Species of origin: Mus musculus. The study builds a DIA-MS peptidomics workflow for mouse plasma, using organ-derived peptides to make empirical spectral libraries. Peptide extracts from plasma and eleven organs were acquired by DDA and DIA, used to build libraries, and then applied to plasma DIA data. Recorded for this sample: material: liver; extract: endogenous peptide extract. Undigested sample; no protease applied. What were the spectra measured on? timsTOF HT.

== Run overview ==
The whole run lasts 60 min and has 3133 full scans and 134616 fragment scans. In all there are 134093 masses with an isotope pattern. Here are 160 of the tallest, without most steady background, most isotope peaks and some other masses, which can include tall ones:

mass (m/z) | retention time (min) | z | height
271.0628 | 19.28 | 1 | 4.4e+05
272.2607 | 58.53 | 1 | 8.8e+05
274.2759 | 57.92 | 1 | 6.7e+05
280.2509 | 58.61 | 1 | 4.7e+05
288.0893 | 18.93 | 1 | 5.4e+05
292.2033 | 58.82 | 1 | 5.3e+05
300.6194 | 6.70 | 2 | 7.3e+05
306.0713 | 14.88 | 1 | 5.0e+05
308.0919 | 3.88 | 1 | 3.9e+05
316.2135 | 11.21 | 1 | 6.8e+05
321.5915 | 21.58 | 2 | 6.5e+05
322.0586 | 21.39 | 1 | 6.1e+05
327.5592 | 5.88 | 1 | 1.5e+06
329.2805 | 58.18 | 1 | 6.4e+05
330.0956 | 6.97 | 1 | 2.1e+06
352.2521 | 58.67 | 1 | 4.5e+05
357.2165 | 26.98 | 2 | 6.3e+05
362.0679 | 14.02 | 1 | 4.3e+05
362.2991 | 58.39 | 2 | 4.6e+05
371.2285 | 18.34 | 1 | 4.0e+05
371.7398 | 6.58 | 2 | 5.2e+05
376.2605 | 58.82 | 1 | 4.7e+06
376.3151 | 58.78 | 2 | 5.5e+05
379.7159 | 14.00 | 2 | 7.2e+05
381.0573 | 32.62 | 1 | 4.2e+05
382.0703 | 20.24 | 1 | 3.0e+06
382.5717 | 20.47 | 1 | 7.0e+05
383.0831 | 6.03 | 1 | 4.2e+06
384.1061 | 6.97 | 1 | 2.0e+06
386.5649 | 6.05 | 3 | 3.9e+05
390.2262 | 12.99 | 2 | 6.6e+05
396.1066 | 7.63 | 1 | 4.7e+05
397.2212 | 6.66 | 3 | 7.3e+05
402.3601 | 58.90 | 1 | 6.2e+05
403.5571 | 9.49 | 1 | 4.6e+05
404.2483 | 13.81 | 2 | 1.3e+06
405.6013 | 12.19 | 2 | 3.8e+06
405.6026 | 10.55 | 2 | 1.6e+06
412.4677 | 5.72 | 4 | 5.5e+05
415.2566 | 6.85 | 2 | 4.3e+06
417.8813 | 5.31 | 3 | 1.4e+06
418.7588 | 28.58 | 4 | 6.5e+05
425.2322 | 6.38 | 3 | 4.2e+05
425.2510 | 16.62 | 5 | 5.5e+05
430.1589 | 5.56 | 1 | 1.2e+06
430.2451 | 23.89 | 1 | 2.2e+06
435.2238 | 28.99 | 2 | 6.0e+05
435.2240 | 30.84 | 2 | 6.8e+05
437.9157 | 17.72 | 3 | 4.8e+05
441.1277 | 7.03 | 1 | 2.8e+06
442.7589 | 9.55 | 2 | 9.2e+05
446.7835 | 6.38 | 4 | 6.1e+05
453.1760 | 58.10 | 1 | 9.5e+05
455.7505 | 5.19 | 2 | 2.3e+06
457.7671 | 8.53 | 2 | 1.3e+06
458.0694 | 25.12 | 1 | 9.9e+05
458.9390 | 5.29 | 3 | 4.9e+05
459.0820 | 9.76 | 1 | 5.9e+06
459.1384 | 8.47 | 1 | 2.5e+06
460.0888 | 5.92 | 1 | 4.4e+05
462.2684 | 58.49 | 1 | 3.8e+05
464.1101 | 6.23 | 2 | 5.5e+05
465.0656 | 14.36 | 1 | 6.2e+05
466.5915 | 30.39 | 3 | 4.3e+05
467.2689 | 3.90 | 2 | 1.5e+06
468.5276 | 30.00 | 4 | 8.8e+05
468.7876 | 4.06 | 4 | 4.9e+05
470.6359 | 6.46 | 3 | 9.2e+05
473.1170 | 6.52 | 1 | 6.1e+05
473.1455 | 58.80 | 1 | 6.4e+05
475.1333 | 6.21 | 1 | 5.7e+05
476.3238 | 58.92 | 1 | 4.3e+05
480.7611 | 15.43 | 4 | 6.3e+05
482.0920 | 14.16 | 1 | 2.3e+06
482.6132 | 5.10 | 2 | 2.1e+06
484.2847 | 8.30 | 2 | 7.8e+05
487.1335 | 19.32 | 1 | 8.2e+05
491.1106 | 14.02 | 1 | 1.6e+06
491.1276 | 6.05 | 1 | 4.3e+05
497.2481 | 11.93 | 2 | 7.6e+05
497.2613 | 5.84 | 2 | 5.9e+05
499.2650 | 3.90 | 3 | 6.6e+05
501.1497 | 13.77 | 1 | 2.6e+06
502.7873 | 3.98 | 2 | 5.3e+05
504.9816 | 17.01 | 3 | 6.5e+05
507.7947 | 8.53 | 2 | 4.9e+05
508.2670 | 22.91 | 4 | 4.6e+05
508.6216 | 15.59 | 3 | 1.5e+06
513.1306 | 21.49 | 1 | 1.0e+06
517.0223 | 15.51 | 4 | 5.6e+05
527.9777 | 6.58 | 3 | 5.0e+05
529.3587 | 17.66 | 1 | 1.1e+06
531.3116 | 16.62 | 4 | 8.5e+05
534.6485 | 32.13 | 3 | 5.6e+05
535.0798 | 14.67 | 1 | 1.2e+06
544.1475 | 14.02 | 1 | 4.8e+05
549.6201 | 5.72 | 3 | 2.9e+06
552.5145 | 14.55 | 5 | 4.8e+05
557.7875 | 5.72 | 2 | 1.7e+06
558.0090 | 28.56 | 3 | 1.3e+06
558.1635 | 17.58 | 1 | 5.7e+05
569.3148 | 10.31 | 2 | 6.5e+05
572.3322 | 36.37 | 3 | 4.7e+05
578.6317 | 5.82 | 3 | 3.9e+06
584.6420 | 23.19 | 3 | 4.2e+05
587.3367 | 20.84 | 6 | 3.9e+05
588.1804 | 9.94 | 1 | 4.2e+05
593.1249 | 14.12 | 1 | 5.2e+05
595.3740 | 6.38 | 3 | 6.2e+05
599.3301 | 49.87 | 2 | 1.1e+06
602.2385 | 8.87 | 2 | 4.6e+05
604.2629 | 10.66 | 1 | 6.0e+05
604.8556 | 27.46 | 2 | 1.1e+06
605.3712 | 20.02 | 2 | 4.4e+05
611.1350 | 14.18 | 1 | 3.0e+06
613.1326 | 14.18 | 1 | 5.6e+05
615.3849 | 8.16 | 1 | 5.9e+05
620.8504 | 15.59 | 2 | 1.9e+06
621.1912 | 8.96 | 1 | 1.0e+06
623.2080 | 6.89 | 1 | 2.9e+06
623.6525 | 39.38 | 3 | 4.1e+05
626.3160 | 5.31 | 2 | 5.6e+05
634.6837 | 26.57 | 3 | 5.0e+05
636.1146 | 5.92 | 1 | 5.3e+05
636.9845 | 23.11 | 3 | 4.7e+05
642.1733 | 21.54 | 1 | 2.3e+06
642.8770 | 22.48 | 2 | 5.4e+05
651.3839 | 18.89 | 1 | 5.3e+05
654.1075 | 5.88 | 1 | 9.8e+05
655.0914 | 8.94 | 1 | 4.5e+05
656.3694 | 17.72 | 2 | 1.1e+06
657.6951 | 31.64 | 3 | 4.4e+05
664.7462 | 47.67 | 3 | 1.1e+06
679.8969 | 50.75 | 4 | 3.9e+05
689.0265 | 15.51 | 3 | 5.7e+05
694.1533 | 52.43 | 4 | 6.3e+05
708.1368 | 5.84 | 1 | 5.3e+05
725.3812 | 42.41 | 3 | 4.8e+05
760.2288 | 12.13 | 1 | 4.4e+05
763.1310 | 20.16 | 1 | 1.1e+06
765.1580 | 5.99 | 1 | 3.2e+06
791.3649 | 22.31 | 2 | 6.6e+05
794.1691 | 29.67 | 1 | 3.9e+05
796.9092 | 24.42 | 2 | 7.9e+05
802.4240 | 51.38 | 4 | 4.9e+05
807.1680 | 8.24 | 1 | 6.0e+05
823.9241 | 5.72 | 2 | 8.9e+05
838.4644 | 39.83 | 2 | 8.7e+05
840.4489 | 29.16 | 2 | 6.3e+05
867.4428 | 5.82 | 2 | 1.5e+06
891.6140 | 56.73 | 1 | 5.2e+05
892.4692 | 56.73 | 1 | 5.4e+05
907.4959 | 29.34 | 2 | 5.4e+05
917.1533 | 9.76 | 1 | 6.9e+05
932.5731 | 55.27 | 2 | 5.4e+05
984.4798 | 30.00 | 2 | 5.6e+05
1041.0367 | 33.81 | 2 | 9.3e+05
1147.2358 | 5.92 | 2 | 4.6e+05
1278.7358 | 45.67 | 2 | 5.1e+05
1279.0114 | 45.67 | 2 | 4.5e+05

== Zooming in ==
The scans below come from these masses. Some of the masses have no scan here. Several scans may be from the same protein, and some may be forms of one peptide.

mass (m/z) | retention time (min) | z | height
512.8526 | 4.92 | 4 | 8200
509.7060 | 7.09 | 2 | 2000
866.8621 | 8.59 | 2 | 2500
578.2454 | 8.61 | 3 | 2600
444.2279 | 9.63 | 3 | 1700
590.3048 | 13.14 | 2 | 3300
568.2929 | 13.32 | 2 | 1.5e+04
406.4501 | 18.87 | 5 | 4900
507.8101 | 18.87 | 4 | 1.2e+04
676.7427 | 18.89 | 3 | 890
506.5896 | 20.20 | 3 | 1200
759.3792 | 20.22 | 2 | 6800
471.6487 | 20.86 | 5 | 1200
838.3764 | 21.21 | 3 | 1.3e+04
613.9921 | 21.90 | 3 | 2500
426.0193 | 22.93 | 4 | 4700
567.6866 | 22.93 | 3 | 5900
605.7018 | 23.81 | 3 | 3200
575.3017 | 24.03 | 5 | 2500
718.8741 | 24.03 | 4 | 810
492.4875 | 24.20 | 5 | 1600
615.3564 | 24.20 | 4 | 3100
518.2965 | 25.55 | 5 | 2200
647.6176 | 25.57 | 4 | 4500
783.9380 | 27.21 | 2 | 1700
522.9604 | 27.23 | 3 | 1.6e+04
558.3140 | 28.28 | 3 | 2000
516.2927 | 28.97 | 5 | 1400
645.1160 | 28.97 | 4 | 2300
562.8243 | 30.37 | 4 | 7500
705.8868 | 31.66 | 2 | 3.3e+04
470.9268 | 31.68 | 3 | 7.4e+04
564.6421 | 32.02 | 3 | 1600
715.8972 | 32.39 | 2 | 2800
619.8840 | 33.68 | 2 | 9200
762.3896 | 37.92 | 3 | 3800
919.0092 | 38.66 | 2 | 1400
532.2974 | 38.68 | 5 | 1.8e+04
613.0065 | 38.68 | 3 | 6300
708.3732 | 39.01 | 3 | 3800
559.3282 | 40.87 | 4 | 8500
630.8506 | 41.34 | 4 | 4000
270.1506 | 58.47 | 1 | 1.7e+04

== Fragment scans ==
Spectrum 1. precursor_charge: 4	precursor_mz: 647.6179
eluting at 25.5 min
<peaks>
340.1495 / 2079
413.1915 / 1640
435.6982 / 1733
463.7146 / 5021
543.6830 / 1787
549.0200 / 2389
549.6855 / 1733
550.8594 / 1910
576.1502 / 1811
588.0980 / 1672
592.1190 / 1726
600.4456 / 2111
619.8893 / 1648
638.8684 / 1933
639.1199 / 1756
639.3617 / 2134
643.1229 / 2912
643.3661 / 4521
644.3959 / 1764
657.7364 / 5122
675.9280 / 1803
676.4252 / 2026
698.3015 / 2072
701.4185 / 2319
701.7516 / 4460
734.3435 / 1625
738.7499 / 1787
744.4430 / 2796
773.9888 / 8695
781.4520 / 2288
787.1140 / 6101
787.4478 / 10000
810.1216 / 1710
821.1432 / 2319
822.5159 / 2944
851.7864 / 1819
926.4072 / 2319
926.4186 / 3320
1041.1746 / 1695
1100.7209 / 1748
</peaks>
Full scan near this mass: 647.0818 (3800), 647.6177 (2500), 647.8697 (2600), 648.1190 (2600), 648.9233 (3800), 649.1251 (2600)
Assignments: 600.4456 y5 | 550.8594 y10 2+ | 675.9280 y12 2+ | 773.9888 y14 2+ | 822.5159 y15 2+ | 657.7364 y18 3+ | 701.4185 y19 3+ | 787.1140 y21 3+ | 340.1495 b3-H2O | 435.6982 b7-NH3 2+ | 926.4186 b8-H2O | 463.7146 b8-H2O 2+ | 643.1229 precursor-H2O 4+ | 643.3661 precursor-NH3 4+ | 676.4252 y12 2+ 13C | 701.7516 y19 3+ 13C | 787.4478 y21 3+ 13C
Rank 1: EVEQMRNGPPVIHSGIKDLKVLK, probability 90%

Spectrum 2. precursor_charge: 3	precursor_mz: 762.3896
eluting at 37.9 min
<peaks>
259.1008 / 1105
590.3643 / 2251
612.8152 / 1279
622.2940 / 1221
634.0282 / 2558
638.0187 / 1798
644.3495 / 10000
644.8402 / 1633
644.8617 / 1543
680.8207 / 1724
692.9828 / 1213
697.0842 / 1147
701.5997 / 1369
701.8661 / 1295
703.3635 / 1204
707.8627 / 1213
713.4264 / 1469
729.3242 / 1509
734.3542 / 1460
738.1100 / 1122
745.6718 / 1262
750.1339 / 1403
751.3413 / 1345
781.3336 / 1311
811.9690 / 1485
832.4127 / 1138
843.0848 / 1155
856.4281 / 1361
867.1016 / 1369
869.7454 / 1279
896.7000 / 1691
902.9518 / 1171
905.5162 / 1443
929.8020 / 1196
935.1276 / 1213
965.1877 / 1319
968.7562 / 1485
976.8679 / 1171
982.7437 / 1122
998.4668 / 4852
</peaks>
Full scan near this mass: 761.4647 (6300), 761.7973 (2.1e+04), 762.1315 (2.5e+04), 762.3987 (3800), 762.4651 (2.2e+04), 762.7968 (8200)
Assignments: 644.3495 y11 2+ | 701.8661 y12 2+ | 998.4668 b8 | 856.4281 b14 2+
Rank 1: FPTFKFDDPKFEVIDKPQS, probability 60%; or something else, probability 40%

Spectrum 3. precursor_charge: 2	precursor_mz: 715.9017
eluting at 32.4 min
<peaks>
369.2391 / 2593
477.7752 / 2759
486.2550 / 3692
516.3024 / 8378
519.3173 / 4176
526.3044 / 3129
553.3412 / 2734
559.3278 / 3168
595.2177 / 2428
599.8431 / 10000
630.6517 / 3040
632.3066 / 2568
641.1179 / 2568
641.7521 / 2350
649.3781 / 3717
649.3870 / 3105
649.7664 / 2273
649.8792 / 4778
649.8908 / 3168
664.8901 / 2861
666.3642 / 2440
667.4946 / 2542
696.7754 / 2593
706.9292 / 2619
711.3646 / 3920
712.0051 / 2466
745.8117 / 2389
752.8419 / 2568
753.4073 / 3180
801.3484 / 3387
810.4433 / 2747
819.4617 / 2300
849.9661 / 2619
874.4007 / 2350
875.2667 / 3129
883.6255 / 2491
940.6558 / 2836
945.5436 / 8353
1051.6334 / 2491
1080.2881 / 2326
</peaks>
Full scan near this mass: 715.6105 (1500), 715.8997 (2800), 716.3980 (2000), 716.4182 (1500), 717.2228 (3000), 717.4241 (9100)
Assignments: 945.5436 y8 | 486.2550 b4 | 810.4433 b7 | 1051.6334 b9 | 526.3044 b9 2+ | 599.8431 b10 2+ | 649.3781 b11 2+ | 649.8792 b11 2+ 13C
Rank 1: KELDPVQKLFVD, probability 90%

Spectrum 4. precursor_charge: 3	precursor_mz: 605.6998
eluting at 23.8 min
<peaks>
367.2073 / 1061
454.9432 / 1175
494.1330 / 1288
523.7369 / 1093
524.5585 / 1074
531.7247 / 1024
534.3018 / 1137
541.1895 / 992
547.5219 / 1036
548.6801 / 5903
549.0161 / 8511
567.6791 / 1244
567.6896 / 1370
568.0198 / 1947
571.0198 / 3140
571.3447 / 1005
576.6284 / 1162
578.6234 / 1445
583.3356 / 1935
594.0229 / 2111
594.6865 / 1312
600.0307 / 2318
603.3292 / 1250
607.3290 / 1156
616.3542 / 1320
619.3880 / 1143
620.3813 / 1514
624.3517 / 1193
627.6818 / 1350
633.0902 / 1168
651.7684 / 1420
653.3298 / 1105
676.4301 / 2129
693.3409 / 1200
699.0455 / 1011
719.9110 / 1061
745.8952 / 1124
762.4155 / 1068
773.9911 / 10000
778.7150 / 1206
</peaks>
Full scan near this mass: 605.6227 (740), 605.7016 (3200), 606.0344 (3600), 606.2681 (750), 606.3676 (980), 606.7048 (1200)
Assignments: 619.3880 y11 2+ | 773.9911 y14 2+ | 548.6801 y15 3+ | 567.6896 y16 3+ | 719.9110 b14-H2O 2+ | 600.0307 precursor-NH3 3+ | 549.0161 y15 3+ 13C | 568.0198 y16 3+ 13C
Rank 1: NGPPVIHSGIKDLKVLK, probability 60%; or something else, probability 40%

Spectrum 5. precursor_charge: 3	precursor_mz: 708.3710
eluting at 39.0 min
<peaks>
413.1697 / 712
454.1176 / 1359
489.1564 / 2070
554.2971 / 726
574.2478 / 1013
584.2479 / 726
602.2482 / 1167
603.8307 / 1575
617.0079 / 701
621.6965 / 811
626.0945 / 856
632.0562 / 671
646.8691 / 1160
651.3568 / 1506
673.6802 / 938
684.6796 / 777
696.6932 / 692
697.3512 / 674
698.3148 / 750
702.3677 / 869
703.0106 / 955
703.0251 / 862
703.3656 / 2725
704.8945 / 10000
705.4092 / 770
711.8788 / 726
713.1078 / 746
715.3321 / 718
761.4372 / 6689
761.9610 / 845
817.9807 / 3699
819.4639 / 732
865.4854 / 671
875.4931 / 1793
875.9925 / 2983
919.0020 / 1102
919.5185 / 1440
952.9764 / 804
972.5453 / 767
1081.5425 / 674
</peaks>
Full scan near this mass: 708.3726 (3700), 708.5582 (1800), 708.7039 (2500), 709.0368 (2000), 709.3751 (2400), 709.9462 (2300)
Assignments: 704.8945 y13 2+ | 761.4372 y14 2+ | 817.9807 y15 2+ | 875.4931 y16 2+ | 919.0020 y17 2+ | 489.1564 b5 | 602.2482 b6 | 715.3321 b7 | 574.2478 a6 | 702.3677 precursor-H2O 3+ | 875.9925 y16 2+ 13C
Rank 1: GDNSDIIPTDTIKNTVHVLA, probability 90%

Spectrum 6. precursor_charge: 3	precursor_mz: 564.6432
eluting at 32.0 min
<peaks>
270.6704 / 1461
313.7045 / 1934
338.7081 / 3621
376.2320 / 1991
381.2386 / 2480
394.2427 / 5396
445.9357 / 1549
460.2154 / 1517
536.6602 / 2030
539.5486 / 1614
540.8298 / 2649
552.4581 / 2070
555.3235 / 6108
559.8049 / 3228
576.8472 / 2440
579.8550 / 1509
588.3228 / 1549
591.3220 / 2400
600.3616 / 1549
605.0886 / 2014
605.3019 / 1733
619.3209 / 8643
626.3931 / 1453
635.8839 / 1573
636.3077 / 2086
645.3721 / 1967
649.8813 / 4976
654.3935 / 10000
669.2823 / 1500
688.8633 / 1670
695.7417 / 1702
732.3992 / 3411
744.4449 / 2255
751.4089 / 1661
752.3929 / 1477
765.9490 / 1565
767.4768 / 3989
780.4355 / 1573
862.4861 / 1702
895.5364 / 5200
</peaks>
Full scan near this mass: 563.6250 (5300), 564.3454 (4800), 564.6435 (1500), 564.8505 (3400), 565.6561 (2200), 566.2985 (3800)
Assignments: 669.2823 y6 | 555.3235 b5 | 654.3935 b6 | 767.4768 b7 | 895.5364 b8 | 649.8813 b12 2+ | 752.3929 y13-H2O 2+ | 576.8472 b10-H2O 2+ | 626.3931 a6
Rank 1: AVRDIVLQKFAGPYD, probability 90%

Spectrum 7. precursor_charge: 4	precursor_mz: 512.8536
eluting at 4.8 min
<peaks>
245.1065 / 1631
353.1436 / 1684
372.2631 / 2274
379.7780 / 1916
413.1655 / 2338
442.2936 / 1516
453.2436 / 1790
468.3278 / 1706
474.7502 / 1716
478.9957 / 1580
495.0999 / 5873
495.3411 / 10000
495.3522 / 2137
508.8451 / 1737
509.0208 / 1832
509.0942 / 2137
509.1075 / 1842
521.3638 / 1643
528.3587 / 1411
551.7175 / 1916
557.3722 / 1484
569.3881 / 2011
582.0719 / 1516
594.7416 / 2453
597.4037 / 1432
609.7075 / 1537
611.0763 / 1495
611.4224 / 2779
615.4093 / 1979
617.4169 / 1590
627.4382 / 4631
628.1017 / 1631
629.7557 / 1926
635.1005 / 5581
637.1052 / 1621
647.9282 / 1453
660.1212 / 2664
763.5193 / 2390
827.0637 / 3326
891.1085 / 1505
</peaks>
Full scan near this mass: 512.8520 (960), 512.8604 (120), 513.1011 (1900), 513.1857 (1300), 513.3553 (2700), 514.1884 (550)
Assignments: 615.4093 y5 | 372.2631 y6 2+ | 557.3722 y10 2+ | 509.0208 y14 3+ | 827.0637 y15 2+ | 551.7175 y15 3+ | 891.1085 y16 2+ | 627.4382 y17 3+ | 468.3278 b9 2+ | 521.3638 b15 3+
Rank 1: APVKKLVAKGGKKKKQVLK, probability 90%

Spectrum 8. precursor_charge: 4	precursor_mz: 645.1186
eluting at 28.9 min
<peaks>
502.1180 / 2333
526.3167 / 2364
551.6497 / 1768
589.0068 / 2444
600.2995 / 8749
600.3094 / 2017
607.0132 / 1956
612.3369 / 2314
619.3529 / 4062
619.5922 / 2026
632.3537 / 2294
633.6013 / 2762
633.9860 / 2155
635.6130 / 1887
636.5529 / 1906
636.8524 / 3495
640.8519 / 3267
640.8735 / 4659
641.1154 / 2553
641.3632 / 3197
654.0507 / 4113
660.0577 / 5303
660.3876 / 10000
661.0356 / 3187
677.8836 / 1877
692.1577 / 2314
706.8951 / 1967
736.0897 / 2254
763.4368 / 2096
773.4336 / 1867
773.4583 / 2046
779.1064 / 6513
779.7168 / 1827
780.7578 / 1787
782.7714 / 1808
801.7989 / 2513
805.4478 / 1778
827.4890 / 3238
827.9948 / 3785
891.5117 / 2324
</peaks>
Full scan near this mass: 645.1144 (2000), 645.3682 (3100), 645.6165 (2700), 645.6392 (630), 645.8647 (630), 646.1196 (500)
Assignments: 526.3167 y8 2+ | 706.8951 y11 2+ | 763.4368 y12 2+ | 827.4890 y13 2+ | 891.5117 y14 2+ | 660.0577 y16 3+ | 736.0897 y18 3+ | 779.1064 y19 3+ | 600.2995 b5 | 640.8519 precursor-NH3 4+ | 660.3876 y16 3+ 13C | 827.9948 y13 2+ 13C
Rank 1: NKELDPVQKLFVDKIREYKSK, probability 90%

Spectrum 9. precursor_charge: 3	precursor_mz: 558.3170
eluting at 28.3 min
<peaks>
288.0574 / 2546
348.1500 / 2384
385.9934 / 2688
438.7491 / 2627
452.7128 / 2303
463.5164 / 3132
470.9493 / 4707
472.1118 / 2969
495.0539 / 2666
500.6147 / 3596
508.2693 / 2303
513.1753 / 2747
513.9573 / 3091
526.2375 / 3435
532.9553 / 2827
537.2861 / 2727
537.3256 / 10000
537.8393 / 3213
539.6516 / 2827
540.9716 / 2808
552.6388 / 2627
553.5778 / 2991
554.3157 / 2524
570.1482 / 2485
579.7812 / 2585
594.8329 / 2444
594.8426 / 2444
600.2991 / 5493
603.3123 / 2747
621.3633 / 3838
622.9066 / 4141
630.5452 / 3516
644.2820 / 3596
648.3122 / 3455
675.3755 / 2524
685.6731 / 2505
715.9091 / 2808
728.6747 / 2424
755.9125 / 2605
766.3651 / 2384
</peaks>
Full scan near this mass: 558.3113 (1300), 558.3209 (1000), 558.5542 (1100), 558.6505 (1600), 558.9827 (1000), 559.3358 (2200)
Assignments: 508.2693 y4 | 621.3633 y5 | 537.3256 y9 2+ | 594.8329 y10 2+ | 715.9091 y12 2+ | 600.2991 b5 | 552.6388 precursor-NH3 3+
Rank 1: NKELDPVQKLFVDK, probability 90%

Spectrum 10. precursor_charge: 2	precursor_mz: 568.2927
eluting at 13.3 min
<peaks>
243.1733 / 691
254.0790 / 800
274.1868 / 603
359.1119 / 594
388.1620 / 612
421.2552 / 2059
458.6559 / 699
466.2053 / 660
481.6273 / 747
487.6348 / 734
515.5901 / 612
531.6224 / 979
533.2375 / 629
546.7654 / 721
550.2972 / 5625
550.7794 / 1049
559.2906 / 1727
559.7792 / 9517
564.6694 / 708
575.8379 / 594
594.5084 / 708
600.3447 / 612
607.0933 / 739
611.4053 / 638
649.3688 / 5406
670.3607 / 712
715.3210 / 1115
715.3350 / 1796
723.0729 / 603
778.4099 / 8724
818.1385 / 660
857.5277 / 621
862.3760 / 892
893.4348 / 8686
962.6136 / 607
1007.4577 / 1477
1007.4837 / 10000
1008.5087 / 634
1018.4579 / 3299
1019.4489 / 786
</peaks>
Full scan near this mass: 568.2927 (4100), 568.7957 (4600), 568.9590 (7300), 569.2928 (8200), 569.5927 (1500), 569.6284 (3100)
Assignments: 274.1868 y2 | 421.2552 y3 | 550.2972 y4 | 649.3688 y5 | 778.4099 y6 | 893.4348 y7 | 1007.4837 y8 | 715.3210 b6 | 559.2906 precursor-H2O 2+ | 559.7792 precursor-NH3 2+
Rank 1: KNDEVEFVR, probability 99%

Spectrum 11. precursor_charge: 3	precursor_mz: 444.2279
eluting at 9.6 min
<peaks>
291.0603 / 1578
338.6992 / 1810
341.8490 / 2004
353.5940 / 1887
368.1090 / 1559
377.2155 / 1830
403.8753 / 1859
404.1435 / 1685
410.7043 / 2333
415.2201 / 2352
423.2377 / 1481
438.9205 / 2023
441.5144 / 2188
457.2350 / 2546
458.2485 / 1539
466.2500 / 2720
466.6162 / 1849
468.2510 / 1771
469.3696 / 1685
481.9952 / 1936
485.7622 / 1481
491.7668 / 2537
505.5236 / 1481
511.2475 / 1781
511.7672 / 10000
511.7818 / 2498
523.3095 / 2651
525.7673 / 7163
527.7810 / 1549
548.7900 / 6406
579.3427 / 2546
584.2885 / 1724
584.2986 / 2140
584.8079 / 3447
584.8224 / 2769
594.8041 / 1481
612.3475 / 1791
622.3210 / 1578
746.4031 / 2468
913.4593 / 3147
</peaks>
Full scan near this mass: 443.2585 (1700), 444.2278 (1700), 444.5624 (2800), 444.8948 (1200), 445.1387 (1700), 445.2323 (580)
Assignments: 746.4031 y6 | 423.2377 y7 2+ | 491.7668 y8 2+ | 548.7900 y9 2+ | 622.3210 y10 2+ | 415.2201 y10 3+ | 913.4593 b8 | 457.2350 b8 2+ | 525.7673 b9 2+
Rank 1: SFNHVTRAHVY, probability 99%

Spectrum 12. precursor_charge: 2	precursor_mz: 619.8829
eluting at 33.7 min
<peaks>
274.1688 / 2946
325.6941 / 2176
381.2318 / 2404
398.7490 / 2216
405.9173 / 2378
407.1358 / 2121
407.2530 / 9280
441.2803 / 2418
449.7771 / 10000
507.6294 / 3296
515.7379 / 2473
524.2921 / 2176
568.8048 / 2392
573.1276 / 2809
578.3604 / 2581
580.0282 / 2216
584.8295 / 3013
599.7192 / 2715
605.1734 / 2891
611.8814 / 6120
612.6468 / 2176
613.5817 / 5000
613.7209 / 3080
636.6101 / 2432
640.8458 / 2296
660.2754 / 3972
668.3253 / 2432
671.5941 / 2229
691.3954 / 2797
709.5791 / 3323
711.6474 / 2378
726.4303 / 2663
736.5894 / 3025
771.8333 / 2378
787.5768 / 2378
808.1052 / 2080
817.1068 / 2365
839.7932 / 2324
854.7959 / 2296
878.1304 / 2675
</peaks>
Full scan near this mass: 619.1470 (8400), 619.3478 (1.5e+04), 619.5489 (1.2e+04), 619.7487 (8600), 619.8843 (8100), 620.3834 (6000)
Assignments: no assignments
Rank 1: unknown

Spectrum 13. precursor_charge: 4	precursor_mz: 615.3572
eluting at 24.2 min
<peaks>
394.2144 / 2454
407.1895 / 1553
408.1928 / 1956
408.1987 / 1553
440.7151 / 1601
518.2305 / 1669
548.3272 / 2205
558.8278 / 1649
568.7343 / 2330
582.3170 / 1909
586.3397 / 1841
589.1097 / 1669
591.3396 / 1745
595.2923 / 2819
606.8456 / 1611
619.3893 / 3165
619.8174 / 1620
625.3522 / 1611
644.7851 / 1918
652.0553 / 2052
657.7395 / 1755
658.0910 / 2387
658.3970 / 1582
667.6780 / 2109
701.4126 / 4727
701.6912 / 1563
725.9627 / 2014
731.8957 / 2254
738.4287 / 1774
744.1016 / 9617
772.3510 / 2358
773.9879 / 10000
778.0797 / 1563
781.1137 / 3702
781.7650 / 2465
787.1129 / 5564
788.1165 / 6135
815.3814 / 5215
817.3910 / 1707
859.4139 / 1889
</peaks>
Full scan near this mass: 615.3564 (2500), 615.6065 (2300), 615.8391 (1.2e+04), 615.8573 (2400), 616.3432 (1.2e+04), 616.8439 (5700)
Relative to scan 1, the neutral mass is about 129.04 Da lighter. Recurring here: that scan's y14 2+, y18 3+, y19 3+ and y21 3+.
Assignments: 619.3893 y11 2+ | 773.9879 y14 2+ | 657.7395 y18 3+ | 701.4126 y19 3+ | 744.1016 y20 3+ | 787.1129 y21 3+ | 815.3814 b7 | 408.1928 b7 2+
Rank 1: VEQMRNGPPVIHSGIKDLKVLK, probability 90%

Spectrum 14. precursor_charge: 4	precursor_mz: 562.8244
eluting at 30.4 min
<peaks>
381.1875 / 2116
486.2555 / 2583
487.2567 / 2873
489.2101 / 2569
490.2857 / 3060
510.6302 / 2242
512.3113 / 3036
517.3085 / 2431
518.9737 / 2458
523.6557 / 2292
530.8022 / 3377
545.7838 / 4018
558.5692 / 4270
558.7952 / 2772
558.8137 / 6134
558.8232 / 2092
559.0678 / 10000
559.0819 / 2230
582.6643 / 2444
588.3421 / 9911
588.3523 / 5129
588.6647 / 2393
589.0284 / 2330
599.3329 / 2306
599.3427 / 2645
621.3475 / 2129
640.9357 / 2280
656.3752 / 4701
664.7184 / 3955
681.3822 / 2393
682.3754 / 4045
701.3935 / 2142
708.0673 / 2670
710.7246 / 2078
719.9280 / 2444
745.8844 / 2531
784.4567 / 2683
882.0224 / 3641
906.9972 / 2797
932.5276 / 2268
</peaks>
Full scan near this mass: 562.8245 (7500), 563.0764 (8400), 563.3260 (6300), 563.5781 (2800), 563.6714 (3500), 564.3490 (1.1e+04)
Assignments: 599.3329 y9 2+ | 719.9280 y11 2+ | 882.0224 y14 2+ | 588.3421 y14 3+ | 530.8022 y17 4+ | 486.2555 b4 | 682.3754 b6 | 701.3935 b17 3+ | 517.3085 b9-H2O 2+ | 558.5692 precursor-NH3 4+ | 558.8232 precursor-NH3 4+ 13C
Rank 1: KELDPVQKLFVDKIREYK, probability 90%

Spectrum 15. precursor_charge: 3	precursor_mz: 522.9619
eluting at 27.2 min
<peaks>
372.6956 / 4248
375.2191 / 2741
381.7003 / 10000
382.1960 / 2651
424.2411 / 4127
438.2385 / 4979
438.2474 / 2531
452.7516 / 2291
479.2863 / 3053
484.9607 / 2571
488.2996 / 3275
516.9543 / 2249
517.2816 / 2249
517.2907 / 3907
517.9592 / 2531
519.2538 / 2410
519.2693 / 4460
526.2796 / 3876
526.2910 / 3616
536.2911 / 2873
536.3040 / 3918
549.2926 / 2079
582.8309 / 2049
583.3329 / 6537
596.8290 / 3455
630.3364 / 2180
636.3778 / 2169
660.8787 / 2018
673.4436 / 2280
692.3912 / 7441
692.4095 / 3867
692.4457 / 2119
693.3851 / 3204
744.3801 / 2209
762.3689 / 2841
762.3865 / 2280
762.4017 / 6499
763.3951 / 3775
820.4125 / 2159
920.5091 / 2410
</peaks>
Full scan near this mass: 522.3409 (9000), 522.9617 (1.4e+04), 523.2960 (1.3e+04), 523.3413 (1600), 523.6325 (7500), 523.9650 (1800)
Assignments: 375.2191 y3 | 488.2996 y4 | 692.3912 y6 | 920.5091 y8 | 519.2693 b4 | 762.3865 b6 | 381.7003 b6 2+ | 438.2385 b7 2+ | 596.8290 b10 2+ | 660.8787 b11 2+ | 630.3364 b5-NH3 | 744.3801 b6-H2O | 372.6956 b6-H2O 2+ | 516.9543 precursor-H2O 3+ | 517.2816 precursor-NH3 3+ | 517.2907 precursor-H2O 3+ 13C
Rank 1: RQYAKDIGFIKLD, probability 99%

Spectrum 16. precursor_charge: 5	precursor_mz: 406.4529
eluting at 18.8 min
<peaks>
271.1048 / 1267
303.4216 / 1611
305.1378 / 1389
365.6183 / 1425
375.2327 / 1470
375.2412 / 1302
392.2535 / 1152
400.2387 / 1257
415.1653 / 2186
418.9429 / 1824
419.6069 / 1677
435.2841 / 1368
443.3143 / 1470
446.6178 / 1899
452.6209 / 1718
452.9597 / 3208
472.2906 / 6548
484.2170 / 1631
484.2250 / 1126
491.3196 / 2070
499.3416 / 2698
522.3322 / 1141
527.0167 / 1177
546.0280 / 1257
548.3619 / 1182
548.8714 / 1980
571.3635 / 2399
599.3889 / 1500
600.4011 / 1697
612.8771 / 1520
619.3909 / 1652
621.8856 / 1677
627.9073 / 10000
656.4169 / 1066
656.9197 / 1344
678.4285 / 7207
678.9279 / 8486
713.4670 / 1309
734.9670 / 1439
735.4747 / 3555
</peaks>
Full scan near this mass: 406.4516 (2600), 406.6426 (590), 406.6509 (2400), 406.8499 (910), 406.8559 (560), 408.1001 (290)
Assignments: 375.2327 y3 | 472.2906 y4 | 713.4670 y6 | 435.2841 y7 2+ | 499.3416 y8 2+ | 548.8714 y9 2+ | 599.3889 y10 2+ | 627.9073 y11 2+ | 418.9429 y11 3+ | 678.4285 y12 2+ | 452.6209 y12 3+ | 734.9670 y13 2+ | 619.3909 y11-NH3 2+ | 415.1653 b4-NH3 | 678.9279 y12 2+ 13C
Rank 1: NPYGKITGTVKRKLPSRL, probability 90%

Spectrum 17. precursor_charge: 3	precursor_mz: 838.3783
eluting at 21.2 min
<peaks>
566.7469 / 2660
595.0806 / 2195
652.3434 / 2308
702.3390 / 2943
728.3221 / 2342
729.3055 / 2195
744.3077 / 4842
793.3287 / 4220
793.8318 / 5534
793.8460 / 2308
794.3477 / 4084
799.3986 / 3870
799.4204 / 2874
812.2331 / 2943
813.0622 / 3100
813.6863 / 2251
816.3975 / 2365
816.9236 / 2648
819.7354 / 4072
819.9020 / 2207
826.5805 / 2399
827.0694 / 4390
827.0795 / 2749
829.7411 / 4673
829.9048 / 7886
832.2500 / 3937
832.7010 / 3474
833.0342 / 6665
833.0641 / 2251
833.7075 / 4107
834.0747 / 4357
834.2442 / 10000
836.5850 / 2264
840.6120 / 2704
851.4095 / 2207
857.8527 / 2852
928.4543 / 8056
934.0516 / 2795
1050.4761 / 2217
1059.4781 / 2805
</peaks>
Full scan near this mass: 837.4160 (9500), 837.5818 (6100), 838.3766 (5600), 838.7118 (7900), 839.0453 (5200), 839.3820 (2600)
Assignments: 652.3434 y6 | 799.4204 y7 | 928.4543 y8 | 1050.4761 y18 2+ | 793.3287 b13 2+ | 857.8527 b14 2+ | 832.7010 precursor-NH3 3+ | 793.8318 b13 2+ 13C | 833.0342 precursor-NH3 3+ 13C
Rank 1: (ac)-AHYHDNYGKNDEVEFVRTGYG, probability 60%; or something else, probability 40%

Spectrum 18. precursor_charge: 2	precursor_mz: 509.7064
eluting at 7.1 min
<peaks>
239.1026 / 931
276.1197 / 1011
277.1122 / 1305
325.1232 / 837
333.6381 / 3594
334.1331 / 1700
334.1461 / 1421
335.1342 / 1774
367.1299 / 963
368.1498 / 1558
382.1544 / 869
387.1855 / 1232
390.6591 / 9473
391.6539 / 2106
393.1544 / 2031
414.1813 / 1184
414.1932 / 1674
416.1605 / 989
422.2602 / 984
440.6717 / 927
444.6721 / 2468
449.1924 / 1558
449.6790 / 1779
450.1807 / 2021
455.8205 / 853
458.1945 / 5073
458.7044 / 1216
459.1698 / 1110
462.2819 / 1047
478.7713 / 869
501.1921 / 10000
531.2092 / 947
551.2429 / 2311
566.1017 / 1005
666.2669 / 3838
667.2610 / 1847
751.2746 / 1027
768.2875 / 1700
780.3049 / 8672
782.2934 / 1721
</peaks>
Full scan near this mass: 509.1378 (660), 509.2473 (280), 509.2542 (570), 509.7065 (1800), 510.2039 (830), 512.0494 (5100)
Assignments: 239.1026 y2 | 768.2875 y6 | 414.1813 b3 | 551.2429 b4 | 276.1197 b4 2+ | 666.2669 b5 | 333.6381 b5 2+ | 780.3049 b6 | 390.6591 b6 2+ | 335.1342 y3-H2O | 751.2746 y6-NH3 | 444.6721 y7-NH3 2+ | 501.1921 precursor-NH3 2+ | 416.1605 int. YHD
Rank 1: (ac)-AHYHDNYG, probability 99%

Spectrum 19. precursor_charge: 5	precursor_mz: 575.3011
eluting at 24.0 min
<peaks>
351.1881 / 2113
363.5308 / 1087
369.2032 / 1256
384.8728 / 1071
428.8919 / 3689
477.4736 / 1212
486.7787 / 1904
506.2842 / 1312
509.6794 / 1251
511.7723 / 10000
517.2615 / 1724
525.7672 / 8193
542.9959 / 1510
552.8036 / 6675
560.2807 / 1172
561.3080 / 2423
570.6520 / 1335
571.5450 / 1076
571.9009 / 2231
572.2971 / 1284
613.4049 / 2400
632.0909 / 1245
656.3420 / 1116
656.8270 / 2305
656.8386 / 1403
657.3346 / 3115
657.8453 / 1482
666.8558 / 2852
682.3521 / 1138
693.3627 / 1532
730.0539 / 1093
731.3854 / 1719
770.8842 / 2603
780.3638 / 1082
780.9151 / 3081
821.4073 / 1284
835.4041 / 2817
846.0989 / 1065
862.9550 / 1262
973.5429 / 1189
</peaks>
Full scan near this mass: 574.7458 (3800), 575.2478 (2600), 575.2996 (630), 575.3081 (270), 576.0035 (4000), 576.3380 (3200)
Assignments: 693.3627 y5 | 552.8036 y8 2+ | 666.8558 y10 2+ | 731.3854 y11 2+ | 780.9151 y12 2+ | 525.7672 b9 2+ | 656.8270 b11 2+ | 770.8842 b13 2+ | 835.4041 b14 2+ | 657.8453 y10-H2O 2+ | 517.2615 b9-NH3 2+ | 571.9009 precursor-NH3 5+ | 657.3346 b11 2+ 13C
Rank 1: SFNHVTRAHVYVEEVPWKRFEKN, probability 90%

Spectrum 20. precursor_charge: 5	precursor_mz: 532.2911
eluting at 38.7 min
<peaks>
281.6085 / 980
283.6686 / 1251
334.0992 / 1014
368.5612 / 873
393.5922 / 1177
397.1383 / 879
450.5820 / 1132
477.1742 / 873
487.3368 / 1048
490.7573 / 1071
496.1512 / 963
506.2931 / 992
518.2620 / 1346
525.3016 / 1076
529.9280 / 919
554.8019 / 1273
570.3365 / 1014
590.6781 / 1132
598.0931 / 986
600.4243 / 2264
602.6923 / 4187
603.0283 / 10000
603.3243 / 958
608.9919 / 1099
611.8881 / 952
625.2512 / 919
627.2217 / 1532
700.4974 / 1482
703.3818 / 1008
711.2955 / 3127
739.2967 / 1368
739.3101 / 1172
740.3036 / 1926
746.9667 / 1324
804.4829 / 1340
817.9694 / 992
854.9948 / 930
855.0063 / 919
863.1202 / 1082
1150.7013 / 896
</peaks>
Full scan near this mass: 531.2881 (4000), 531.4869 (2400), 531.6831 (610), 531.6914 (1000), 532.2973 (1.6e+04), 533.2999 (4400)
Assignments: 487.3368 y4 | 600.4243 y5 | 1150.7013 y10 | 746.9667 y13 2+ | 804.4829 y14 2+ | 855.0063 y15 2+ | 570.3365 y15 3+ | 602.6923 y16 3+ | 739.2967 b7
Rank 1: HGDNSDIIPTDTIKNTVHVLAKLR, probability 90%

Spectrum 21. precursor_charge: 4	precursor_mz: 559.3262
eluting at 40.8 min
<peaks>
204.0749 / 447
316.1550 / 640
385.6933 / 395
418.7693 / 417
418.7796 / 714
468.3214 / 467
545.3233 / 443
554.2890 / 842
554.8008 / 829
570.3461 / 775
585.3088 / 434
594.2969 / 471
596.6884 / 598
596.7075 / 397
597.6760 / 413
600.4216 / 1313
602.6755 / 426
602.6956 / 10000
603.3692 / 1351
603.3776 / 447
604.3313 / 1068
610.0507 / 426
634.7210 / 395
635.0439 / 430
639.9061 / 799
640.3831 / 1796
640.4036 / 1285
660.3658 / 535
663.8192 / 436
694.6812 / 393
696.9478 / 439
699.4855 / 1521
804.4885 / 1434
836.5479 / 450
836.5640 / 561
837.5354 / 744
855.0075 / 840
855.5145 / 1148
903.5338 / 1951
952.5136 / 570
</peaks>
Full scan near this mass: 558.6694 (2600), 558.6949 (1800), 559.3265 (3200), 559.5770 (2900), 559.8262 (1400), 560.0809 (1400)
Compared with scan 20, the neutral mass is about 423.14 Da lighter. Shared peaks include that scan's y5, y14 2+, y15 2+, y15 3+ and y16 3+. Moved by the same mass: scan 20's b7 to 316.1550 (b3 here).
Assignments: 600.4216 y5 | 699.4855 y6 | 836.5479 y7 | 418.7796 y7 2+ | 639.9061 y11 2+ | 804.4885 y14 2+ | 855.0075 y15 2+ | 570.3461 y15 3+ | 903.5338 y16 2+ | 602.6956 y16 3+ | 640.3831 y17 3+ | 316.1550 b3 | 855.5145 y15 2+ 13C
Rank 1: SDIIPTDTIKNTVHVLAKLR, probability 90%

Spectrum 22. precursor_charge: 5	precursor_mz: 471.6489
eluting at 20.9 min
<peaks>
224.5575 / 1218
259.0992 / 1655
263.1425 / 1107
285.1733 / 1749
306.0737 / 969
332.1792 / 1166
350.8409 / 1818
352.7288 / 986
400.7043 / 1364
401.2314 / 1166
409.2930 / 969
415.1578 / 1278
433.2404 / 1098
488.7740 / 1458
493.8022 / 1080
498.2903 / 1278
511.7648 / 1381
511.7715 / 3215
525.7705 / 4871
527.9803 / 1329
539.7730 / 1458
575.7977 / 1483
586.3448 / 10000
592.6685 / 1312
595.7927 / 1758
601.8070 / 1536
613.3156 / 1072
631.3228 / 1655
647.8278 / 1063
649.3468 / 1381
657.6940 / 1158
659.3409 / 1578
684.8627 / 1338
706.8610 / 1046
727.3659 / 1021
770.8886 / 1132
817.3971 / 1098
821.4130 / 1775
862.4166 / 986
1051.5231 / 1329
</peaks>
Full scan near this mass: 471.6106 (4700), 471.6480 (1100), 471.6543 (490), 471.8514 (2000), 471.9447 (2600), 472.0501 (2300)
Assignments: 586.3448 y4 | 525.7705 b9 2+ | 350.8409 b9 3+ | 770.8886 b13 2+ | 727.3659 b18 3+ | 647.8278 b11-H2O 2+
Rank 1: SFNHVTRAHVYVEEVPWKR, probability 60%; or something else, probability 40%

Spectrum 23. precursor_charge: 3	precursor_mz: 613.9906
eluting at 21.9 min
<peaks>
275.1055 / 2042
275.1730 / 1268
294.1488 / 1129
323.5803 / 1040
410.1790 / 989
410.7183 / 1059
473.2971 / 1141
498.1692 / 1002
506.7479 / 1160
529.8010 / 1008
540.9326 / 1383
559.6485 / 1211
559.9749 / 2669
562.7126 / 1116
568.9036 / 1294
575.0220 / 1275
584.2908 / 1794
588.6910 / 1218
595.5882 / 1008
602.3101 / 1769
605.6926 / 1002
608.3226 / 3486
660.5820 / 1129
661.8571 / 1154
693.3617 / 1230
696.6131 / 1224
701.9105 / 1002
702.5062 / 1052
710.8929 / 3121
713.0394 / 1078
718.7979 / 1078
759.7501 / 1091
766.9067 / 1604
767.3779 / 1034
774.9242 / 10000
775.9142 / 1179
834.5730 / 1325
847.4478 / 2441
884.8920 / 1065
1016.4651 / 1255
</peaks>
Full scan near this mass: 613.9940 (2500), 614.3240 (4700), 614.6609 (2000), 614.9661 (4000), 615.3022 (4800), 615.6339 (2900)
Assignments: 275.1730 y2 | 710.8929 y11 2+ | 774.9242 y12 2+ | 847.4478 b13 2+ | 275.1055 b2-NH3 | 608.3226 precursor-NH3 3+
Rank 1: YQQDLDRELYKLKQ, probability 90%

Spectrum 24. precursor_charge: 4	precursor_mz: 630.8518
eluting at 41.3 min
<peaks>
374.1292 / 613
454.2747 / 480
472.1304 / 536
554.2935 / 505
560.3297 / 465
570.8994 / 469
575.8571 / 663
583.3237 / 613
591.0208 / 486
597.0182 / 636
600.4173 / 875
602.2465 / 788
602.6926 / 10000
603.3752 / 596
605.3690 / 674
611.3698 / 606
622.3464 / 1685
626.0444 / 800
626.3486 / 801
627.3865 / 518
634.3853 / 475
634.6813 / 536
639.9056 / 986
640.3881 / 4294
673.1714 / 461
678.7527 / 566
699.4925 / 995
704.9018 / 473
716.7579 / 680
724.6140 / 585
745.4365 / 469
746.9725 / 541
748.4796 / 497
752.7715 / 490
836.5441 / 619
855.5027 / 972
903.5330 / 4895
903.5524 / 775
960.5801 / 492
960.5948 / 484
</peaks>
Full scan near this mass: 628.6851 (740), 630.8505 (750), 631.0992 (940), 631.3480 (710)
Relative to scan 20, this peptide measures about 137.04 Da lighter. The peaks in common include scan 20's y5, y13 2+ and y16 3+. Shifted by that mass: that scan's b7 to 602.2465 (b6 here).
Assignments: 600.4173 y5 | 699.4925 y6 | 836.5441 y7 | 575.8571 y10 2+ | 639.9056 y11 2+ | 746.9725 y13 2+ | 903.5330 y16 2+ | 602.6926 y16 3+ | 640.3881 y17 3+ | 745.4365 y20 3+ | 374.1292 b4 | 602.2465 b6 | 472.1304 b5-NH3 | 626.3486 precursor-H2O 4+
Rank 1: GDNSDIIPTDTIKNTVHVLAKLR, probability 90%

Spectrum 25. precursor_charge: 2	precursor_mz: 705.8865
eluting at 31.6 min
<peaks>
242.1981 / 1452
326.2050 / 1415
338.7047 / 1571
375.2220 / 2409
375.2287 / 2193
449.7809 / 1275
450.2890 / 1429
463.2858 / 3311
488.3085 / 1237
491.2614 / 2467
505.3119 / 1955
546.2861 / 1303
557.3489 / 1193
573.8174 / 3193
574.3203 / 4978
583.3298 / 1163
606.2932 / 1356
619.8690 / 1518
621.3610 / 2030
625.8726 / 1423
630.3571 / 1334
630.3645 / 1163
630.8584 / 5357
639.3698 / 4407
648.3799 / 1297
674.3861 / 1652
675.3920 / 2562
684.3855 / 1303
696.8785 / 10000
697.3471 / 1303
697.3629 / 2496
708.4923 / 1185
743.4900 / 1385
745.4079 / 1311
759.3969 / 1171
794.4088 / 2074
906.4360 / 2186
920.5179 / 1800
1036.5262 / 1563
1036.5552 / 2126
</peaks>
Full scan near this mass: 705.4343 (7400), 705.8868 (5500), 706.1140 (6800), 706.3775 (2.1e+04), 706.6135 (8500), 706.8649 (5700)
Compared with scan 15, this peptide measures about 156.11 Da lighter. Shared peaks include that scan's y3, y4 and y8. Shifted by that mass: that scan's b6 to 606.2932 (b5 here).
Assignments: 375.2220 y3 | 488.3085 y4 | 920.5179 y8 | 491.2614 b4 | 606.2932 b5 | 1036.5552 b9 | 639.3698 b11 2+ | 674.3861 y6-H2O | 906.4360 b8-NH3 | 573.8174 b10-H2O 2+ | 574.3203 b10-NH3 2+ | 630.3645 b11-H2O 2+ | 630.8584 b11-NH3 2+ | 696.8785 precursor-H2O 2+ | 697.3629 precursor-NH3 2+
Rank 1: QYAKDIGFIKLD, probability 90%

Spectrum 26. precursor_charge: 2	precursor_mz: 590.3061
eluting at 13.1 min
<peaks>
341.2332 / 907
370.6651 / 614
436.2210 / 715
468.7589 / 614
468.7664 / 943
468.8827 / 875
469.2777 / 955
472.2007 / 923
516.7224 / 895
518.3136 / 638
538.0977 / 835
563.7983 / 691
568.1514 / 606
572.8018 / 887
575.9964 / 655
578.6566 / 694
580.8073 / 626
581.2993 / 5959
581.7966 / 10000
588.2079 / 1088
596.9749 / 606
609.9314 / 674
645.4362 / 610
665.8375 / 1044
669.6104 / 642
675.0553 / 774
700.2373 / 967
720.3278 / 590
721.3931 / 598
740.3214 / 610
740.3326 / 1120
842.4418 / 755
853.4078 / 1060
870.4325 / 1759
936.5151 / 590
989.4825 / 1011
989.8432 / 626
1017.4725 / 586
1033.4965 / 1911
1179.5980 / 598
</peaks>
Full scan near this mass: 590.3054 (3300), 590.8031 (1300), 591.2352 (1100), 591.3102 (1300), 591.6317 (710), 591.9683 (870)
Assignments: 936.5151 y7 | 468.7589 y7 2+ | 472.2007 b4 | 870.4325 b7 | 1033.4965 b8 | 740.3214 b6-NH3 | 370.6651 b6-NH3 2+ | 853.4078 b7-NH3 | 842.4418 a7 | 581.2993 precursor-H2O 2+ | 581.7966 precursor-NH3 2+ | 1179.5980 precursor
Rank 1: QDLDRELYK, probability 99%

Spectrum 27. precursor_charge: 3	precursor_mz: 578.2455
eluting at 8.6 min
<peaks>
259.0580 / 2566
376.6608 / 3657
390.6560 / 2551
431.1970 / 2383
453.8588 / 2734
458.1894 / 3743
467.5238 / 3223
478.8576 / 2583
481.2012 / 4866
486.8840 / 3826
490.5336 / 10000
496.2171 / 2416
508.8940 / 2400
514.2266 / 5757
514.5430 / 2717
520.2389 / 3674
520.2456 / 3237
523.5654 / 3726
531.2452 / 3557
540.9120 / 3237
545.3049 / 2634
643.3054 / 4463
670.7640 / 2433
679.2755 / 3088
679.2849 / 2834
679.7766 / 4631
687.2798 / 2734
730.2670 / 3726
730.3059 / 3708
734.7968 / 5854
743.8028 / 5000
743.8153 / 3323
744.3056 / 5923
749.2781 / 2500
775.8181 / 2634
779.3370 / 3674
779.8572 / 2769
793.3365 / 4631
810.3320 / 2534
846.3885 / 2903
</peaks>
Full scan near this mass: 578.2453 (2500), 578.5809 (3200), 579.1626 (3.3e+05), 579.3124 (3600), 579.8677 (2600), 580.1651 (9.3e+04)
Assignments: 810.3320 y13 2+ | 390.6560 b6 2+ | 679.2849 b11 2+ | 743.8028 b12 2+ | 793.3365 b13 2+ | 670.7640 b11-NH3 2+ | 734.7968 b12-H2O 2+ | 744.3056 b12 2+ 13C
Rank 1: (ac)-AHYHDNYGKNDEVE, probability 90%

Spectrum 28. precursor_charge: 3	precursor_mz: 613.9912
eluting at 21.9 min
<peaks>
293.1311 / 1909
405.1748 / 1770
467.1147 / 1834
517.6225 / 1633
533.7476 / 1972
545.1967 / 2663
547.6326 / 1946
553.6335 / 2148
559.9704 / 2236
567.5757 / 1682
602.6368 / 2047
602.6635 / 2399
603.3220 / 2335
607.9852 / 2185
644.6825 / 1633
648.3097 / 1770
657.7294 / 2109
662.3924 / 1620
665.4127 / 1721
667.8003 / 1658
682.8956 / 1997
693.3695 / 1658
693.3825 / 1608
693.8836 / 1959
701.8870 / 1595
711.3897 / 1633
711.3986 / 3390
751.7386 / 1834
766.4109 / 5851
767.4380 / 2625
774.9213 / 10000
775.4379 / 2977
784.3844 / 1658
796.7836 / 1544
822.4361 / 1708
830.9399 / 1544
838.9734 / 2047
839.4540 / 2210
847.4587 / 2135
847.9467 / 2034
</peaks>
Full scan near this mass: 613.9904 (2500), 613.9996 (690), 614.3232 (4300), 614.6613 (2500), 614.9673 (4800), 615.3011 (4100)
Assignments: 774.9213 y12 2+ | 648.3097 b5 | 847.4587 b13 2+ | 662.3924 y5-NH3 | 701.8870 y11-H2O 2+ | 766.4109 y12-NH3 2+ | 607.9852 precursor-H2O 3+
Rank 1: YQQDLDRELYKLKQ, probability 60%; or something else, probability 40%

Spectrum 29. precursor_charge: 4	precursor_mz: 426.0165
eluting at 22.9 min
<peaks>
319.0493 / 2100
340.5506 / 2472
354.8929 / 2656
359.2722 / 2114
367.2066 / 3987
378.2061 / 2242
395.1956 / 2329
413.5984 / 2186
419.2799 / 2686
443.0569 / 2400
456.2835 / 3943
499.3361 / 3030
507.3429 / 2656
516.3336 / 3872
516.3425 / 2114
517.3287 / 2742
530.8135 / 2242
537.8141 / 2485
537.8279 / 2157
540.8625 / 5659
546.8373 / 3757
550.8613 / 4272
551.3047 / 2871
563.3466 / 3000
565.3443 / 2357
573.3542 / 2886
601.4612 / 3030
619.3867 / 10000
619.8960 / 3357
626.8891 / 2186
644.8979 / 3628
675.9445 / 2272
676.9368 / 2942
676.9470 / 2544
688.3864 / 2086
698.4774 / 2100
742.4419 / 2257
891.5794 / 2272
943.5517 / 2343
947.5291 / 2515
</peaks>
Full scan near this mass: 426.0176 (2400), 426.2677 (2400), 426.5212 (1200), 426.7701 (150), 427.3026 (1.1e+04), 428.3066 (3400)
Assignments: 359.2722 y3 | 507.3429 y9 2+ | 550.8613 y10 2+ | 619.3867 y11 2+ | 675.9445 y12 2+ | 516.3336 y14 3+ | 688.3864 b7 | 551.3047 b11 2+ | 456.2835 int. DLKV
Rank 1: GPPVIHSGIKDLKVLK, probability 90%

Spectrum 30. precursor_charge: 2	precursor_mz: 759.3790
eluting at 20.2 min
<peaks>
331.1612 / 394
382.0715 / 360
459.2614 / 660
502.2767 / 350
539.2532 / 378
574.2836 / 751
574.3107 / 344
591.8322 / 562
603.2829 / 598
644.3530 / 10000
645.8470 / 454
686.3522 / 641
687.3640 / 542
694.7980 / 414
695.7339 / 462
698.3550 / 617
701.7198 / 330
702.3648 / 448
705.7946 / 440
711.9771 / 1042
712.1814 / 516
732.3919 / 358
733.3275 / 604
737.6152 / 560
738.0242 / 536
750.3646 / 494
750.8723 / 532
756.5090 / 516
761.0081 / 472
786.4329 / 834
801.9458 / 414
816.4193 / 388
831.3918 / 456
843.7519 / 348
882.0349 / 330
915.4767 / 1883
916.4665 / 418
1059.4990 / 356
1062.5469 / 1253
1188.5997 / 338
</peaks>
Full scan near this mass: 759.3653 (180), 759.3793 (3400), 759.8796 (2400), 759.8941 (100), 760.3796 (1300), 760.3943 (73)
Assignments: 331.1612 y3 | 459.2614 y4 | 574.2836 y5 | 687.3640 y6 | 786.4329 y7 | 915.4767 y8 | 1062.5469 y9 | 644.3530 y11 2+ | 603.2829 b5 | 831.3918 b7 | 1059.4990 b9 | 698.3550 b12-NH3 2+ | 750.3646 precursor-H2O 2+ | 750.8723 precursor-NH3 2+
Rank 1: DDPKFEVIDKPQS, probability 99%

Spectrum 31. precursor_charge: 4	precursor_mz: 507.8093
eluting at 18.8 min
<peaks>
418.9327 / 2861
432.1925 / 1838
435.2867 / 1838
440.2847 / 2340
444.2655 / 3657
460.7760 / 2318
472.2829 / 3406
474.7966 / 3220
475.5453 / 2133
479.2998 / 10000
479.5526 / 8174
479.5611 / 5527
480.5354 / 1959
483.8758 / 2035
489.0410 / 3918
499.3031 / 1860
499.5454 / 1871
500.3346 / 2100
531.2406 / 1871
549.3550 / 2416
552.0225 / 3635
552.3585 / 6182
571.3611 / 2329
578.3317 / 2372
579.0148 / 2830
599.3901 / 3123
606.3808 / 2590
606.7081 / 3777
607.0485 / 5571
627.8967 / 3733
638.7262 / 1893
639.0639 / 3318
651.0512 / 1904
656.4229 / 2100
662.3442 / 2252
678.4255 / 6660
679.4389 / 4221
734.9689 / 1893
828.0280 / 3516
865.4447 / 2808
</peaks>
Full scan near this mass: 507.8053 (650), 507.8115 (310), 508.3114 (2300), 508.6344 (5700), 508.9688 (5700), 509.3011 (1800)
Same neutral mass as scan 16, in a different charge state and at about the same time. Recurring here: scan 16's y4, y7 2+, y10 2+, y11 2+, y11 3+, y12 2+ and y13 2+.
Assignments: 472.2829 y4 | 435.2867 y7 2+ | 599.3901 y10 2+ | 627.8967 y11 2+ | 418.9327 y11 3+ | 678.4255 y12 2+ | 734.9689 y13 2+ | 552.0225 y15 3+ | 606.3808 y16 3+ | 638.7262 y17 3+ | 432.1925 b4 | 552.3585 y15 3+ 13C | 639.0639 y17 3+ 13C
Rank 1: NPYGKITGTVKRKLPSRL, probability 99%

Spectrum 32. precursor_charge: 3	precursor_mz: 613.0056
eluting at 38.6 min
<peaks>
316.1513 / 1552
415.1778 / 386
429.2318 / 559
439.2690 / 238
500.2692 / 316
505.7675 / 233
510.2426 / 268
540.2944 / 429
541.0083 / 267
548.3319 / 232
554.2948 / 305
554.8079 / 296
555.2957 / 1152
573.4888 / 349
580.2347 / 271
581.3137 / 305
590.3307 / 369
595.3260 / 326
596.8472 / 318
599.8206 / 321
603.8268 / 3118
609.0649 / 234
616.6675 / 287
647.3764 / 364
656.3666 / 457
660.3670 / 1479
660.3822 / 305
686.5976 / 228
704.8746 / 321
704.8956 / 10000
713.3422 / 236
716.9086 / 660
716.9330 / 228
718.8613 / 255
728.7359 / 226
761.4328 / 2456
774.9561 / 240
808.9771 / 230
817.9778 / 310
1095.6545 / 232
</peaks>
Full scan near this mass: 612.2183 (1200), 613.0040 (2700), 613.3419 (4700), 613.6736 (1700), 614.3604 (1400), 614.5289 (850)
Against scan 5, this peptide measures about 286.10 Da lighter. The peaks in common include that scan's y13 2+, y14 2+ and y15 2+. Moved by the same mass: that scan's b6 to 316.1513 (b3 here), b7 to 429.2318 (b4 here).
Assignments: 439.2690 y4 | 1095.6545 y10 | 548.3319 y10 2+ | 656.3666 y12 2+ | 704.8956 y13 2+ | 761.4328 y14 2+ | 817.9778 y15 2+ | 316.1513 b3 | 429.2318 b4 | 599.8206 b11 2+ | 808.9771 y15-H2O 2+
Rank 1: SDIIPTDTIKNTVHVLA, probability 90%

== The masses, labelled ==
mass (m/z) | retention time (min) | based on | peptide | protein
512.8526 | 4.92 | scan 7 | APVKKLVAKGGKKKKQVLK | Rpl22
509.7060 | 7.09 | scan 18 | (ac)-AHYHDNYG | Uox
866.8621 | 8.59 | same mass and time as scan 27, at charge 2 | (ac)-AHYHDNYGKNDEVE | Uox
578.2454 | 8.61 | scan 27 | (ac)-AHYHDNYGKNDEVE | Uox
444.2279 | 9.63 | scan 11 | SFNHVTRAHVY | Uox
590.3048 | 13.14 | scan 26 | QDLDRELYK | Atp5pf
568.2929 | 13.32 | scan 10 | KNDEVEFVR | Uox
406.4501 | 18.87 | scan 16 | NPYGKITGTVKRKLPSRL | Uox
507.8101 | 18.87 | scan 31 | NPYGKITGTVKRKLPSRL | Uox
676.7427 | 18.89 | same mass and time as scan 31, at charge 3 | NPYGKITGTVKRKLPSRL | Uox
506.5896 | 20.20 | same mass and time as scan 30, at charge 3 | DDPKFEVIDKPQS | Atp5pf
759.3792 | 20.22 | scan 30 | DDPKFEVIDKPQS | Atp5pf
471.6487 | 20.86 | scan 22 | SFNHVTRAHVYVEEVPWKR (uncertain) | Uox, if the peptide is right
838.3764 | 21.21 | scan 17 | (ac)-AHYHDNYGKNDEVEFVRTGYG (uncertain) | Uox, if the peptide is right
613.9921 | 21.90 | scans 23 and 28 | YQQDLDRELYKLKQ | Atp5pf
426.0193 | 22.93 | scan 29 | GPPVIHSGIKDLKVLK | Uox
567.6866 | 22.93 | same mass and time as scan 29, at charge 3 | GPPVIHSGIKDLKVLK | Uox
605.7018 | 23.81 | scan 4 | NGPPVIHSGIKDLKVLK (uncertain) | Uox, if the peptide is right
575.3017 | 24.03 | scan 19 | SFNHVTRAHVYVEEVPWKRFEKN | Uox
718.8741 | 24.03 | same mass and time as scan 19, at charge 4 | SFNHVTRAHVYVEEVPWKRFEKN | Uox
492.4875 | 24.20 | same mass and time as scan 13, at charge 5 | VEQMRNGPPVIHSGIKDLKVLK | Uox
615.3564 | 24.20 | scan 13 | VEQMRNGPPVIHSGIKDLKVLK | Uox
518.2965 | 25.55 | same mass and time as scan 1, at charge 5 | EVEQMRNGPPVIHSGIKDLKVLK | Uox
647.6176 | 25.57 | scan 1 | EVEQMRNGPPVIHSGIKDLKVLK | Uox
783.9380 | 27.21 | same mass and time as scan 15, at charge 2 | RQYAKDIGFIKLD | Rps29
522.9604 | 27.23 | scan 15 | RQYAKDIGFIKLD | Rps29
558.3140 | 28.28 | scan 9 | NKELDPVQKLFVDK | Atp5pf
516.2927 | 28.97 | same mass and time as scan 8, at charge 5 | NKELDPVQKLFVDKIREYKSK | Atp5pf
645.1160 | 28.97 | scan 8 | NKELDPVQKLFVDKIREYKSK | Atp5pf
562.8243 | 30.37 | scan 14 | KELDPVQKLFVDKIREYK | Atp5pf
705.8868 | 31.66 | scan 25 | QYAKDIGFIKLD | Rps29
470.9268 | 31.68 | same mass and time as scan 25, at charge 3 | QYAKDIGFIKLD | Rps29
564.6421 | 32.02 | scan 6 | AVRDIVLQKFAGPYD | Uox
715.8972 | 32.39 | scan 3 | KELDPVQKLFVD | Atp5pf
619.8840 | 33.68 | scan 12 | unassigned | -
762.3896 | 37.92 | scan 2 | FPTFKFDDPKFEVIDKPQS (uncertain) | Atp5pf, if the peptide is right
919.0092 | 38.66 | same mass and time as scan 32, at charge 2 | SDIIPTDTIKNTVHVLA | Uox
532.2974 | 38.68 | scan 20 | HGDNSDIIPTDTIKNTVHVLAKLR | Uox
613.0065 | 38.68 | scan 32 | SDIIPTDTIKNTVHVLA | Uox
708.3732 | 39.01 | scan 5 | GDNSDIIPTDTIKNTVHVLA | Uox
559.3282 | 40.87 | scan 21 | SDIIPTDTIKNTVHVLAKLR | Uox
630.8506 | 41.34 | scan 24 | GDNSDIIPTDTIKNTVHVLAKLR | Uox
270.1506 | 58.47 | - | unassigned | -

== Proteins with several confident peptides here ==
- Scans 1, 5, 6, 10, 11, 13, 16, 18, 19, 20, 21, 24, 27, 29, 31 and 32: 15 peptides of Uricase (Uox, P25688). These scans cover residues 2-18, 59-82, 101-123, 142-164, 212-226 and 286-303 of its 303 residues. Scans 4, 17 and 22 may belong here too.
- Scans 3, 8, 9, 14, 23, 26 and 30: 7 peptides of ATP synthase peripheral stalk subunit F6, mitochondrial (Atp5pf, P97450). These scans cover residues 33-53, 67-80 and 96-108 of its 108 residues. Scans 2 and 28 may belong here too.
- Scans 15 and 25: 2 peptides of Small ribosomal subunit protein uS14 (Rps29, P62274). These scans cover residues 44-56 of its 56 residues.